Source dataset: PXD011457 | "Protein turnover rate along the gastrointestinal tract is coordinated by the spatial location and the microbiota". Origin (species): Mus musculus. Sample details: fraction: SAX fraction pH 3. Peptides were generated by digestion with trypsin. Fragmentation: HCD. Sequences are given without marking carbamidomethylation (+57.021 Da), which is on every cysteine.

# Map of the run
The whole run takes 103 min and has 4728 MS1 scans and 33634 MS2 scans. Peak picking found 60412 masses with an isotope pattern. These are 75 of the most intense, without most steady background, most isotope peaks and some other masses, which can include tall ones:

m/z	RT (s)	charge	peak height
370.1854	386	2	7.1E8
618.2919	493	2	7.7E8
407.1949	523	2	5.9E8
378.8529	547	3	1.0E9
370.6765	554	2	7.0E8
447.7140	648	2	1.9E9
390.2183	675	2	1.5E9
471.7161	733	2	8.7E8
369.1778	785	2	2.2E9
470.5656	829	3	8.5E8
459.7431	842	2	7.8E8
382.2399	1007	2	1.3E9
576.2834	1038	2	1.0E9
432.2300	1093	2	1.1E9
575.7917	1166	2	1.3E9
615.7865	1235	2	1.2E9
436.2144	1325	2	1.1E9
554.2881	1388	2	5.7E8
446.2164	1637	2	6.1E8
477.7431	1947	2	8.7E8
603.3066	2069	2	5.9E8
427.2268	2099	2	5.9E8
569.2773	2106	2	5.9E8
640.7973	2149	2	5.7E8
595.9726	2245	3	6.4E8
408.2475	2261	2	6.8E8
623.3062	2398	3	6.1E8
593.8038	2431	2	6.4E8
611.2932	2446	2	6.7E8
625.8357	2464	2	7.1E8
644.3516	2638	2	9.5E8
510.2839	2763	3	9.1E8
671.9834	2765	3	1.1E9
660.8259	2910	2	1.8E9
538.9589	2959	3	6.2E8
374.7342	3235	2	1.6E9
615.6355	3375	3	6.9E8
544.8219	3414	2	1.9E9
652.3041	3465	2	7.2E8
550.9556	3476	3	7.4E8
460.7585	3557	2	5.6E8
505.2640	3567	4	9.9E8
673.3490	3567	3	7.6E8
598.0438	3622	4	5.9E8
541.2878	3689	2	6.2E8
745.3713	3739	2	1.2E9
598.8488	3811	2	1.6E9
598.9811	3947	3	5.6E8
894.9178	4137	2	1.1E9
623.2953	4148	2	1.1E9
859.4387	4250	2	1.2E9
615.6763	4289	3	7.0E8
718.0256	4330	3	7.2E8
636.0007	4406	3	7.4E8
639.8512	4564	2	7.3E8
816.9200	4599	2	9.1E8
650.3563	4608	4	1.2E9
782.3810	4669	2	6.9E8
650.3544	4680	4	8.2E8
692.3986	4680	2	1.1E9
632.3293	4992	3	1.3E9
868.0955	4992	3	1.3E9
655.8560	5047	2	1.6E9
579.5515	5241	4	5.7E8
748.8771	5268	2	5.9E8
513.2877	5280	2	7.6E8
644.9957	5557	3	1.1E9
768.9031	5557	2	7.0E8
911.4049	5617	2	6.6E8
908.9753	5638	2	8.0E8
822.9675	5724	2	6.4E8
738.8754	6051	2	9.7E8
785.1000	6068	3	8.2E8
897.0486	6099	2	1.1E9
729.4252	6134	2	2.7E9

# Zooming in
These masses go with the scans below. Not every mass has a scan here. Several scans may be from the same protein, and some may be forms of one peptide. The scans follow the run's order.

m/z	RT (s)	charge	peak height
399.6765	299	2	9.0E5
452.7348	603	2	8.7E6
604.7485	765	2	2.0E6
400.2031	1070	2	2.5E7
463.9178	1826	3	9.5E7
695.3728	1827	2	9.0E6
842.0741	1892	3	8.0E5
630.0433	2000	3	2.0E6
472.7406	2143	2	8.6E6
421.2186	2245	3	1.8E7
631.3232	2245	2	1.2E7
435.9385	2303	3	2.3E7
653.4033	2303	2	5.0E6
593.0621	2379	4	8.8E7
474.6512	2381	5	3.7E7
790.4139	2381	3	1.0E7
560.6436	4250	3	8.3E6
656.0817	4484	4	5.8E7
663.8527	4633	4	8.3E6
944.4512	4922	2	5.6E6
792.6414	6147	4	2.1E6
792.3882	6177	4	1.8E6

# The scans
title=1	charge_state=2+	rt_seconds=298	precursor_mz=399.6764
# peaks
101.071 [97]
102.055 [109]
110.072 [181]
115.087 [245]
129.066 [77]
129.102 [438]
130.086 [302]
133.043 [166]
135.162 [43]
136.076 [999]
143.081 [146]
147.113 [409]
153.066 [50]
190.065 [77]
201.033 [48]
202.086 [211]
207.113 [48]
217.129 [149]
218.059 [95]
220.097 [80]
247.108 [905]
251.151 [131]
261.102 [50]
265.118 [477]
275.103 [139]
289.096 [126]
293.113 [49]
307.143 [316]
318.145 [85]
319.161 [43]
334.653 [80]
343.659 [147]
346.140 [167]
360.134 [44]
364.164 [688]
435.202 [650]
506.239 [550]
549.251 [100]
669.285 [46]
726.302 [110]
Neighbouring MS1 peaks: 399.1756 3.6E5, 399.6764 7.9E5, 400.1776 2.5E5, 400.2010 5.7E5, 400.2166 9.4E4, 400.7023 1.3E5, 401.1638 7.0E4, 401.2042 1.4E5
Ranked matches: {"EYAAGCK": "99%"}
From: RIKEN cDNA 2200002D01 gene (2200002D01Rik, Q9D809)
Fragment matches: y1 = 147.113; y2 = 307.143; y3 = 364.164; y4 = 435.202; y5 = 506.239; b2 = 293.113; y1-H2O = 129.102; y1-NH3 = 130.086; b2-H2O = 275.103; b3-H2O = 346.140; a1 = 102.055; a2 = 265.118; internal-AG-CO = 101.071; internal-AA-CO = 115.087; internal-AG = 129.066; internal-AA = 143.081; internal-GC-CO = 190.065; internal-GC = 218.059; internal-AGC = 289.096; internal-AAGC = 360.134; immonium C(cam) = 133.043; immonium Y = 136.076

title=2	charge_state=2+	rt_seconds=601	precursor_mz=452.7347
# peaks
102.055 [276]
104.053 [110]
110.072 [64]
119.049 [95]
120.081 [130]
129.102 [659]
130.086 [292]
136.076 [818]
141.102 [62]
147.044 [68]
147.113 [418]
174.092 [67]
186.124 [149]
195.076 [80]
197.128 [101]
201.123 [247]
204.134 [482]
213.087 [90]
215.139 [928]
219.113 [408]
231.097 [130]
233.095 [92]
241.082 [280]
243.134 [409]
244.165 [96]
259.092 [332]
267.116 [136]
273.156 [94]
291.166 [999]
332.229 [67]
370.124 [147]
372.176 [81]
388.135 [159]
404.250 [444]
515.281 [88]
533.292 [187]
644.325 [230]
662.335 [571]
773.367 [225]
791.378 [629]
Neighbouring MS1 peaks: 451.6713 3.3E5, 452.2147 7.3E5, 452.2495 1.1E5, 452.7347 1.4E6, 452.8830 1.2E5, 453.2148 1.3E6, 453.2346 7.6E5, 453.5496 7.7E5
Ranked matches: {"IEEELSGK": "85%"}
From: Nuclear pore complex protein Nup85 (Nup85, Q8R480)
Fragment matches: y1 = 147.113; y2 = 204.134; y3 = 291.166; y4 = 404.250; y5 = 533.292; y6 = 662.335; y7 = 791.378; b2 = 243.134; b3 = 372.176; y1-H2O = 129.102; y1-NH3 = 130.086; y2-H2O = 186.124; y3-H2O = 273.156; y5-H2O = 515.281; y6-H2O = 644.325; y7-H2O = 773.367; a2 = 215.139; internal-LS = 201.123; internal-EE-CO = 231.097; internal-EE-H2O = 241.082; internal-EE = 259.092; internal-EEE-H2O = 370.124; internal-EEE = 388.135; immonium E = 102.055

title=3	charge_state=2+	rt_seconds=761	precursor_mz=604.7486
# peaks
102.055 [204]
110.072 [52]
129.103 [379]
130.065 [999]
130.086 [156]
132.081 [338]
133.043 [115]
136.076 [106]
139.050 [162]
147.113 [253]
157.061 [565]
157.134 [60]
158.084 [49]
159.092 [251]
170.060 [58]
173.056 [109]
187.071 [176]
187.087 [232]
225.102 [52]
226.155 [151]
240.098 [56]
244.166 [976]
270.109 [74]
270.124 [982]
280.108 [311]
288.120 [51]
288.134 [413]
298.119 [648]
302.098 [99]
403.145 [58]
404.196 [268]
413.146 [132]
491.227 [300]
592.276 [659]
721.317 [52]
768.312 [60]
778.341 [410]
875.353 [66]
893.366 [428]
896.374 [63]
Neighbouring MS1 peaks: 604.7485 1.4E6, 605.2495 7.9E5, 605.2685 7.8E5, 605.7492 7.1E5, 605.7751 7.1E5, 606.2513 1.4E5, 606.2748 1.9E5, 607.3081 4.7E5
Ranked matches: {"EWDGETSCPK": "99%"}
From: Cell death regulator Aven (Aven, Q9D9K3)
Fragment matches: y1 = 147.113; y2 = 244.166; y3 = 404.196; y4 = 491.227; y5 = 592.276; y6 = 721.317; y7 = 778.341; y8 = 893.366; y1-H2O = 129.103; y1-NH3 = 130.086; y2-H2O = 226.155; y8-H2O = 875.353; b2-H2O = 298.119; b3-H2O = 413.146; a1 = 102.055; a2 = 288.134; internal-DG = 173.056; internal-GE = 187.071; internal-GET-H2O = 270.109; internal-GET = 288.120; internal-DGE = 302.098; internal-DGET = 403.145; immonium C(cam) = 133.043; immonium W = 159.092

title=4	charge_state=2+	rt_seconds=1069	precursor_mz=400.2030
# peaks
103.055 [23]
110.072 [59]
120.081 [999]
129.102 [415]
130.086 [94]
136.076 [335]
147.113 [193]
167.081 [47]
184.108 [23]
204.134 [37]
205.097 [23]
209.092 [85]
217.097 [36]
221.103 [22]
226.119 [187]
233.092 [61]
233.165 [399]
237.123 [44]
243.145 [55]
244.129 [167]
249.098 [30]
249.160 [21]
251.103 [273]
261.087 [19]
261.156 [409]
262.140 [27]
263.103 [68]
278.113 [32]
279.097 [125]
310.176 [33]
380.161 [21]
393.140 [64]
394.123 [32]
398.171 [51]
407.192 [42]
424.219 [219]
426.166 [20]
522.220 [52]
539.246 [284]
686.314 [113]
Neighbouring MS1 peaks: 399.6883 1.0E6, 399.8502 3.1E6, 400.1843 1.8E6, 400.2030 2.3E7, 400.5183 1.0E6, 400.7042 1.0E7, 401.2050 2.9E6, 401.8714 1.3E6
Ranked matches: {"IFDGGYK": "99%"}
From: Zinc finger protein 40 (Hivep1, Q03172)
Fragment matches: y1 = 147.113; y2 = 310.176; y4 = 424.219; y5 = 539.246; y6 = 686.314; y1-H2O = 129.102; y1-NH3 = 130.086; y4-NH3 = 407.192; y5-NH3 = 522.220; a2 = 233.165; internal-FD = 263.103; internal-GGY = 278.113; internal-DGGY = 393.140; immonium F = 120.081; immonium Y = 136.076

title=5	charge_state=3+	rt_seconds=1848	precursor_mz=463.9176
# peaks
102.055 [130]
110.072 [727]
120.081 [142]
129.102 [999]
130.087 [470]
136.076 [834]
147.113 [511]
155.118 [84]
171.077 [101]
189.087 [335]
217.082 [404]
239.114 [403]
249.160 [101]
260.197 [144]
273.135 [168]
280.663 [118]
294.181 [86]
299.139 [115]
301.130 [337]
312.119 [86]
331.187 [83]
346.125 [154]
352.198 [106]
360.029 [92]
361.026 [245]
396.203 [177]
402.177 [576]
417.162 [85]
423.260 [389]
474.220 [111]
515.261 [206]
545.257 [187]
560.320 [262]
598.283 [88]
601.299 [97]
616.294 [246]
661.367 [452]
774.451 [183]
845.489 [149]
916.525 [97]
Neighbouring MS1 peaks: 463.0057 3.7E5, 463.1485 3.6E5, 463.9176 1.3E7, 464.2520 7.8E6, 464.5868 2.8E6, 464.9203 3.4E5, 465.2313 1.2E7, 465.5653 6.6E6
Ranked matches: {"KSEEAAITHYLK": "99%"}
From: Interferon induced protein with tetratricopeptide repeats 1B like 2 (Ifit1bl2, Q3U687)
Fragment matches: y1 = 147.113; y2 = 260.197; y3 = 423.260; y4 = 560.320; y4 2+ = 280.663; y5 = 661.367; y5 2+ = 331.187; y6 = 774.451; y7 = 845.489; y8 = 916.525; b4 = 474.220; b5 = 545.257; b5 2+ = 273.135; b6 = 616.294; y1-H2O = 129.102; y1-NH3 = 130.087; b6-H2O = 598.283; internal-SE-CO = 189.087; internal-SE = 217.082; internal-TH = 239.114; internal-HY = 301.130; internal-SEE = 346.125; internal-ITH = 352.198; internal-THY = 402.177; internal-SEEA = 417.162; internal-ITHY = 515.261; immonium E = 102.055; immonium H = 110.072; immonium Y = 136.076

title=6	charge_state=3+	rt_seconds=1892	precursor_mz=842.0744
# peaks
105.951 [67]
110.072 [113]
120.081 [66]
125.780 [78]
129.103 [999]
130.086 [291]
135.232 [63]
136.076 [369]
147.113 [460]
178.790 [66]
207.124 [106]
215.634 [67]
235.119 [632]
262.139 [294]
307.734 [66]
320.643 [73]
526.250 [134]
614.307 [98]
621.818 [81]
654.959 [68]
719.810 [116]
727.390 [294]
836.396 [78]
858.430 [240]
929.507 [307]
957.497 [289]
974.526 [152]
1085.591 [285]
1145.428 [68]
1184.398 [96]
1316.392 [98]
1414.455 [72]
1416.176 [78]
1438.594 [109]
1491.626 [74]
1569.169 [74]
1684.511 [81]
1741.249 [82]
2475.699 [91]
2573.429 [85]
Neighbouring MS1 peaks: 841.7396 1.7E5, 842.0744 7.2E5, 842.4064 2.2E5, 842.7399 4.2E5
Ranked matches: {"RPTCVIMVKPHEEYQETYDK picked at isotope +1": "90%"}
From: H/ACA ribonucleoprotein complex subunit 2 (Nhp2, Q9CRB2)
Fragment matches: y1 = 147.113; y2 = 262.139; y4 = 526.250; y11 = 1438.594; y11 2+ = 719.810; b5 = 614.307; b6 = 727.390; b7 = 858.430; b8 = 957.497; b9 = 1085.591; y1-H2O = 129.103; y1-NH3 = 130.086; a8 = 929.507; internal-PH-CO = 207.124; internal-PH = 235.119; immonium H = 110.072; immonium Y = 136.076

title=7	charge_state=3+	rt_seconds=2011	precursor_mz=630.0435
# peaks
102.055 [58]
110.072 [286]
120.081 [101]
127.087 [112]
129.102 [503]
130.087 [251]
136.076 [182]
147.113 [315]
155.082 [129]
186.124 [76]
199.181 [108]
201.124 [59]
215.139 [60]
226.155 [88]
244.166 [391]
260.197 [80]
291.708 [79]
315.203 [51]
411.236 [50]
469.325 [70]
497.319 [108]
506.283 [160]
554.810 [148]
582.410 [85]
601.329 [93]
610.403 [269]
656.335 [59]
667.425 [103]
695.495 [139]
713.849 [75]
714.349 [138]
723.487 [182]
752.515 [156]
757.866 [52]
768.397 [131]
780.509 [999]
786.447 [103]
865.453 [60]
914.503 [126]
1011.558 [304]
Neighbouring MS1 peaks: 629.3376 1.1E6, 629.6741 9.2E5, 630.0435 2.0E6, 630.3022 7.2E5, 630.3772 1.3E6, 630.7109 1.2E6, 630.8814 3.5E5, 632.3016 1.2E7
Ranked matches: {"GIRAVLLGPPGAGKGTQAPK": "99%"}
From: Adenylate kinase 2, mitochondrial (Ak2, Q9WTP6)
Fragment matches: y1 = 147.113; y2 = 244.166; y3 = 315.203; y6 = 601.329; y8 = 786.447; y10 = 914.503; y11 = 1011.558; y11 2+ = 506.283; y12 2+ = 554.810; b5 = 497.319; b6 = 610.403; b7 = 723.487; b8 = 780.509; y1-H2O = 129.102; y1-NH3 = 130.087; y2-H2O = 226.155; a5 = 469.325; a6 = 582.410; a7 = 695.495; a8 = 752.515; internal-GP-CO = 127.087; internal-GP = 155.082; internal-GK = 186.124; internal-PGAGK = 411.236

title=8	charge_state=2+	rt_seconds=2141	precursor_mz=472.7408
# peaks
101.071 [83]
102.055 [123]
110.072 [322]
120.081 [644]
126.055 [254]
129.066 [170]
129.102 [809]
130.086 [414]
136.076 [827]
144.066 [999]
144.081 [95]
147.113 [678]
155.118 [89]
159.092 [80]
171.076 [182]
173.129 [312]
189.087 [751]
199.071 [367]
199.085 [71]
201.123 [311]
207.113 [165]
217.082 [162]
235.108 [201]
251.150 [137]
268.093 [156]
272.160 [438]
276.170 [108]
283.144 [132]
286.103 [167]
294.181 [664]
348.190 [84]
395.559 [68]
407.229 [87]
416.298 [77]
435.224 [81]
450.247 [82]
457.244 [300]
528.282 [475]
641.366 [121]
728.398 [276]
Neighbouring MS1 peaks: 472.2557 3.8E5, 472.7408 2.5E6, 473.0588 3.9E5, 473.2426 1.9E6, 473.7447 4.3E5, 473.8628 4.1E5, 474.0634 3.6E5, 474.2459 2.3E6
Ranked matches: {"DTSIAYFK": "99%"}
From: Fermitin family homolog 1 (Fermt1, P59113)
Fragment matches: y1 = 147.113; y2 = 294.181; y3 = 457.244; y4 = 528.282; y5 = 641.366; y6 = 728.398; b2 = 217.082; y1-H2O = 129.102; y1-NH3 = 130.086; y2-H2O = 276.170; b2-H2O = 199.071; b3-H2O = 286.103; a2 = 189.087; internal-SI-CO = 173.129; internal-SI = 201.123; internal-AY-CO = 207.113; internal-AY = 235.108; internal-SIA = 272.160; internal-IAY = 348.190; internal-SIAY = 435.224; immonium F = 120.081; immonium Y = 136.076

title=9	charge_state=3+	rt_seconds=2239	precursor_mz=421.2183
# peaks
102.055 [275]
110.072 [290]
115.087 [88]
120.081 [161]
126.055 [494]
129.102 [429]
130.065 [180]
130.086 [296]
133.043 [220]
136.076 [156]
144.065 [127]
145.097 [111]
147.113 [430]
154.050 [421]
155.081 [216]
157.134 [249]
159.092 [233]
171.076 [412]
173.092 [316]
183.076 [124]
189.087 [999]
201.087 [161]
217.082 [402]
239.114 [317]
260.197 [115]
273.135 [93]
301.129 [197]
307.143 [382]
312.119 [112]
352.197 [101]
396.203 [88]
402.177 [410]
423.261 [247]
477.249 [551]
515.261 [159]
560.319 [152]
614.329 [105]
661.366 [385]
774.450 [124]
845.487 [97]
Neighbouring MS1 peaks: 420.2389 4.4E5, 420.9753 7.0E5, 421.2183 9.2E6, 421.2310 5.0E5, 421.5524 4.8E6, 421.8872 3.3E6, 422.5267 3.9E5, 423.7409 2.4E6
Against scan 5, this peptide measures about 128.10 Da lighter. Shared peaks include scan 5's y1, y2, y3, y4, y5, y6 and y7.
Ranked matches: {"SEEAAITHYLK": "99%"}
From: Interferon induced protein with tetratricopeptide repeats 1B like 2 (Ifit1bl2, Q3U687)
Fragment matches: y1 = 147.113; y2 = 260.197; y3 = 423.261; y4 = 560.319; y5 = 661.366; y6 = 774.450; y7 = 845.487; b2 = 217.082; y1-H2O = 129.102; y1-NH3 = 130.086; a2 = 189.087; internal-ITH = 352.197; internal-THY = 402.177; internal-ITHY = 515.261; immonium E = 102.055; immonium H = 110.072; immonium Y = 136.076

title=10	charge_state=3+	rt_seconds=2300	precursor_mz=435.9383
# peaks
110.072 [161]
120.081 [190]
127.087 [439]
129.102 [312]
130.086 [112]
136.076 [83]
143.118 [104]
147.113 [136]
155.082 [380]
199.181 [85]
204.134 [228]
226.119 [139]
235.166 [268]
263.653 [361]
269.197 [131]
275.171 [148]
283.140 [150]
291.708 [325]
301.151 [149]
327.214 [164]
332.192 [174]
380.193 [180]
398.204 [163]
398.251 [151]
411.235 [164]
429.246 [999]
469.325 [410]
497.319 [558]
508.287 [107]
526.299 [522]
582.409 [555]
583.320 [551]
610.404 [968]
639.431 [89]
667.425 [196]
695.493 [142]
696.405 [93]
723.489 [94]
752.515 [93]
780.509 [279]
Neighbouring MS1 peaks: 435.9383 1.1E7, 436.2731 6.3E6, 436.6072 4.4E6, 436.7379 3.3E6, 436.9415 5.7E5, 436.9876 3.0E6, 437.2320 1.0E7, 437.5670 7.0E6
Relative to scan 7, this peptide measures about 582.32 Da lighter. Shared peaks include that scan's b5, b6, b7, b8 and y1. Moved by the same mass, divided by the ion's charge: scan 7's y8 to 204.134 (y2 here), y10 to 332.192 (y4 here), y11 to 429.246 (y5 here), y12 2+ to 263.653 (y6 2+ here).
Ranked matches: {"GIRAVLLGPPGAGK": "99%"}
From: Adenylate kinase 2, mitochondrial (Ak2, Q9WTP6)
Fragment matches: y1 = 147.113; y2 = 204.134; y3 = 275.171; y4 = 332.192; y5 = 429.246; y6 = 526.299; y6 2+ = 263.653; y7 = 583.320; y8 = 696.405; b3 = 327.214; b4 = 398.251; b5 = 497.319; b6 = 610.404; b7 = 723.489; b8 = 780.509; y1-H2O = 129.102; y1-NH3 = 130.086; a2 = 143.118; a5 = 469.325; a6 = 582.409; a7 = 695.493; a8 = 752.515; internal-GP-CO = 127.087; internal-GP = 155.082; internal-PGA = 226.119; internal-PGAG = 283.140; internal-PPGAG = 380.193

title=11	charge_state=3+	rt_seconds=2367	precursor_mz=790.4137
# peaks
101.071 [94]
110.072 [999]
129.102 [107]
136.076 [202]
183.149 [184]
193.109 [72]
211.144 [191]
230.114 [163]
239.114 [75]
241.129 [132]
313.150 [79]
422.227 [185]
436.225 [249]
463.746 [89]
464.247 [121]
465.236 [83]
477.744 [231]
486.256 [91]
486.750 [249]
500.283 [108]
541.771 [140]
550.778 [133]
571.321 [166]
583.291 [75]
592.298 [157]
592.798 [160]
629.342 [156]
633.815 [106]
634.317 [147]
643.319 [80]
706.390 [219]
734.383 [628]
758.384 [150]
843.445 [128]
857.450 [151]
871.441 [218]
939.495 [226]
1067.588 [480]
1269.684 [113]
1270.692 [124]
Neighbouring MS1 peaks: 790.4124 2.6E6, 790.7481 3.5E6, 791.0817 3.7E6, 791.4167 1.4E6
Ranked matches: {"TRLEAYHTQTTPLVEYYRK": "99%"}
From: Adenylate kinase 2, mitochondrial (Ak2, Q9WTP6)
Fragment matches: y4 = 629.342; y5 = 758.384; y6 = 857.450; y8 = 1067.588; y10 = 1269.684; b4 = 500.283; b5 = 571.321; b6 = 734.383; b7 = 871.441; b7 2+ = 436.225; b8 2+ = 486.750; b9 2+ = 550.778; y1-H2O = 129.102; b2-NH3 = 241.129; b8-H2O 2+ = 477.744; b9-H2O 2+ = 541.771; b10-H2O 2+ = 592.298; b11-NH3 2+ = 643.319; a6 = 706.390; a7 = 843.445; internal-PL-CO = 183.149; internal-PL = 211.144; internal-TQ = 230.114; internal-HT = 239.114; immonium Q = 101.071; immonium H = 110.072; immonium Y = 136.076; b10-H2O 2+ isotope = 592.798; y10 isotope = 1270.692

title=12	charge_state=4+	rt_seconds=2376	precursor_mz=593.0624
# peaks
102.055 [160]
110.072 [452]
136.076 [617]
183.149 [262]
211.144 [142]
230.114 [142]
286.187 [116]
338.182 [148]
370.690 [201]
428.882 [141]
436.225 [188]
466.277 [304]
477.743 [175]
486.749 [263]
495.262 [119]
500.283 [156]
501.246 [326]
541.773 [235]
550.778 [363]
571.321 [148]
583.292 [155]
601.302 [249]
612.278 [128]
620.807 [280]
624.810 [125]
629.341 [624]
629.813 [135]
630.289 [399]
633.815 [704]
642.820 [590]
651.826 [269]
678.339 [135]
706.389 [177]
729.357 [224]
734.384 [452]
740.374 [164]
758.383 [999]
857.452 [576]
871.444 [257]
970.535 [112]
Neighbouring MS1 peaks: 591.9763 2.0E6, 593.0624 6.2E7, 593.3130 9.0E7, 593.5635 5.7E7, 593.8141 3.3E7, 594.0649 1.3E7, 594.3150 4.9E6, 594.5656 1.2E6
The same neutral mass as scan 11, at another charge and at about the same time. Shared peaks include that scan's b6, b7, b7 2+, b8 2+, b9 2+, y4, y5 and y6.
Ranked matches: {"TRLEAYHTQTTPLVEYYRK": "99%"}
From: Adenylate kinase 2, mitochondrial (Ak2, Q9WTP6)
Fragment matches: y3 = 466.277; y4 = 629.341; y5 = 758.383; y6 = 857.452; y7 = 970.535; b4 = 500.283; b5 = 571.321; b6 = 734.384; b7 = 871.444; b7 2+ = 436.225; b8 2+ = 486.749; b9 2+ = 550.778; b10 2+ = 601.302; b11 2+ = 651.826; y2-NH3 = 286.187; y5-H2O = 740.374; y5-H2O 2+ = 370.690; b8-H2O 2+ = 477.743; b9-H2O 2+ = 541.773; b11-H2O 2+ = 642.820; a6 = 706.389; internal-PL-CO = 183.149; internal-PL = 211.144; internal-TQ = 230.114; internal-EYYR = 612.278; immonium E = 102.055; immonium H = 110.072; immonium Y = 136.076

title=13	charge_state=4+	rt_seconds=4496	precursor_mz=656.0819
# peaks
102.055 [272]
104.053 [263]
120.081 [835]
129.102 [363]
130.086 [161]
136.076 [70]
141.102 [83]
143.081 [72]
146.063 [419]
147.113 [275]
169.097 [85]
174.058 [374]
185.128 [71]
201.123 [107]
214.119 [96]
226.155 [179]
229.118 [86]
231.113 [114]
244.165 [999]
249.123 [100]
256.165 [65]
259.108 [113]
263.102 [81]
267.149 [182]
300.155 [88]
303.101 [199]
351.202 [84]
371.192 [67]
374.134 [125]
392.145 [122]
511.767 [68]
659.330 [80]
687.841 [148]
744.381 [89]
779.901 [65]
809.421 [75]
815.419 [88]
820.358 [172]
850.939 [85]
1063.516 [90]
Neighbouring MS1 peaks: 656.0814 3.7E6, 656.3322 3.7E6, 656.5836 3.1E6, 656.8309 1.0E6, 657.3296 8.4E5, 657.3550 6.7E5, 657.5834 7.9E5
Ranked matches: {"(+42.01)-MEFDLAAALGPGSKKPEGAGHVGDPK": "90%"}
From: RIKEN cDNA 2200002D01 gene (2200002D01Rik, Q9D809)
Fragment matches: y1 = 147.113; y2 = 244.165; y11 = 1063.516; y17 2+ = 809.421; b1 = 174.058; b2 = 303.101; b7 = 820.358; b15 2+ = 779.901; y1-H2O = 129.102; y1-NH3 = 130.086; y2-H2O = 226.155; a1 = 146.063; internal-AA = 143.081; internal-LA = 185.128; internal-DL-CO = 201.123; internal-AAA = 214.119; internal-DL = 229.118; internal-LAA = 256.165; internal-FD = 263.102; internal-DLA = 300.155; internal-DLAA = 371.192; internal-EFD-H2O = 374.134; internal-EFD = 392.145; immonium E = 102.055; immonium M = 104.053; immonium F = 120.081

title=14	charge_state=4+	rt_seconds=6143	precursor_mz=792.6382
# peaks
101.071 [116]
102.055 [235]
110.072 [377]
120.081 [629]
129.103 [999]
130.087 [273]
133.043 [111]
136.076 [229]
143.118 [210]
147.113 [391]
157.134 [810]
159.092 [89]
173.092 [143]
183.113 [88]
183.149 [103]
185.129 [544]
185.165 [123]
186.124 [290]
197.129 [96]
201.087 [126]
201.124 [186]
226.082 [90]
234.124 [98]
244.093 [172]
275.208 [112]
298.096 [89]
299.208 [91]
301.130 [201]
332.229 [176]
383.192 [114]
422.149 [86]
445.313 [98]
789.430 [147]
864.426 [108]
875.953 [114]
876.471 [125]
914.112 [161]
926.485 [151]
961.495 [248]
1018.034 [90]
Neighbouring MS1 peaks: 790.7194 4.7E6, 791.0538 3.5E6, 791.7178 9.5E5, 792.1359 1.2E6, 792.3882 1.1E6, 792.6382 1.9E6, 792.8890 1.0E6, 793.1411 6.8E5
Ranked matches: {"LAENFCVCHLATGDMLRAMVASGSELGKK picked at isotope +2": "70%", "LAEN(+0.98)FCVCHLATGDMLRAMVASGSELGKK picked at isotope +1": "15%"}
A deamidated peptide is hard to tell from a heavier isotope of the unmodified one.
From: Adenylate kinase 2, mitochondrial (Ak2, Q9WTP6)
Fragment matches (best match): y1 = 147.113; y2 = 275.208; y3 = 332.229; y4 = 445.313; y9 = 876.471; y15 2+ = 789.430; y19 2+ = 961.495; y20 2+ = 1018.034; y24 3+ = 864.426; b2 = 185.129; y1-H2O = 129.103; y1-NH3 = 130.087; a2 = 157.134; internal-AT = 173.092; internal-GK = 186.124; internal-AE = 201.087; internal-EN-H2O = 226.082; internal-EN = 244.093; internal-CH = 298.096; internal-LGK = 299.208; internal-NFC = 422.149; immonium E = 102.055; immonium H = 110.072; immonium F = 120.081; immonium C(cam) = 133.043

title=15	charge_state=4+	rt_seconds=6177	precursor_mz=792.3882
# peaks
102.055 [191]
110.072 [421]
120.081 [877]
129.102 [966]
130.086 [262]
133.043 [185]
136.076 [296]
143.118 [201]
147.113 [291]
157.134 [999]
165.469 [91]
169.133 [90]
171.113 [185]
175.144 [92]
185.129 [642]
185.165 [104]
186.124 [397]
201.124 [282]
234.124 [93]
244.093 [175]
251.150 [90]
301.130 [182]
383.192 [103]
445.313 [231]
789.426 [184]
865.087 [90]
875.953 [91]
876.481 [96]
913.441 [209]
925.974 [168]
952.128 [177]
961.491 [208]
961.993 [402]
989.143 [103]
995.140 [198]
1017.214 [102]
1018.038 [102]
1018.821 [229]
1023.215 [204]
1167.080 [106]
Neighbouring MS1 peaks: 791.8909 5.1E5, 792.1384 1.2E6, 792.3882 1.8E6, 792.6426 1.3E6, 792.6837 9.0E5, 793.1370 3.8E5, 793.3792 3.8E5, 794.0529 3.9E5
Ranked matches: {"LAENFCVCHLATGDMLRAMVASGSELGKK picked at isotope +1": "85%"}
From: Adenylate kinase 2, mitochondrial (Ak2, Q9WTP6)
Fragment matches: y1 = 147.113; y4 = 445.313; y9 = 876.481; y15 2+ = 789.426; y18 2+ = 925.974; y19 2+ = 961.491; y20 2+ = 1018.038; y25 3+ = 913.441; b2 = 185.129; y1-H2O = 129.102; y1-NH3 = 130.086; a2 = 157.134; internal-VA-CO = 143.118; internal-VA = 171.113; internal-GK = 186.124; internal-EN = 244.093; internal-HL = 251.150; immonium E = 102.055; immonium H = 110.072; immonium F = 120.081; immonium C(cam) = 133.043; y19 2+ isotope = 961.993

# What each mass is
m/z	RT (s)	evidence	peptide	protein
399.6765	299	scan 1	EYAAGCK	RIKEN cDNA 2200002D01 gene (Q9D809)
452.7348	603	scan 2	IEEELSGK	Nup85
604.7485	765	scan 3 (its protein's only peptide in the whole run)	EWDGETSCPK	Aven (rests on one peptide)
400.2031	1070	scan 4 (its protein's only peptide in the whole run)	IFDGGYK	Hivep1 (rests on one peptide)
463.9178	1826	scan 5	KSEEAAITHYLK	Ifit1bl2
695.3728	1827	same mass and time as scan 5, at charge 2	KSEEAAITHYLK	Ifit1bl2
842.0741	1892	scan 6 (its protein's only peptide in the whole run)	RPTCVIMVKPHEEYQETYDK picked at isotope +1	Nhp2 (rests on one peptide)
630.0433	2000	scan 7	GIRAVLLGPPGAGKGTQAPK	Ak2
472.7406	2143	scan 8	DTSIAYFK	Fermt1
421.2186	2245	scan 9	SEEAAITHYLK	Ifit1bl2
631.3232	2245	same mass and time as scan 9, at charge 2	SEEAAITHYLK	Ifit1bl2
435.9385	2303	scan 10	GIRAVLLGPPGAGK	Ak2
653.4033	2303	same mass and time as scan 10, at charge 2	GIRAVLLGPPGAGK	Ak2
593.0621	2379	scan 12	TRLEAYHTQTTPLVEYYRK	Ak2
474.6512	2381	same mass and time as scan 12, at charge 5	TRLEAYHTQTTPLVEYYRK	Ak2
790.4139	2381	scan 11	TRLEAYHTQTTPLVEYYRK	Ak2
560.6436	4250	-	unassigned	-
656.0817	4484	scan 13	(+42.01)-MEFDLAAALGPGSKKPEGAGHVGDPK	RIKEN cDNA 2200002D01 gene (Q9D809)
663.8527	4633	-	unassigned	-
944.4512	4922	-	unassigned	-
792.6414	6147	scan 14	LAENFCVCHLATGDMLRAMVASGSELGKK picked at isotope +2 (uncertain)	Ak2
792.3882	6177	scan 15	LAENFCVCHLATGDMLRAMVASGSELGKK picked at isotope +1	Ak2

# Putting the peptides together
- Scans 1 and 13: 2 peptides of RIKEN cDNA 2200002D01 gene (2200002D01Rik, Q9D809). These scans cover residues 1-26 and 69-75 of its 114 residues.
- Scans 5 and 9: 2 peptides of Interferon induced protein with tetratricopeptide repeats 1B like 2 (Ifit1bl2, Q3U687). These scans cover residues 387-398 of its 466 residues.
- Scans 7, 10, 11, 12, 14 and 15: 4 peptides of Adenylate kinase 2, mitochondrial (Ak2, Q9WTP6). These scans cover residues 15-63 and 185-203 of its 239 residues.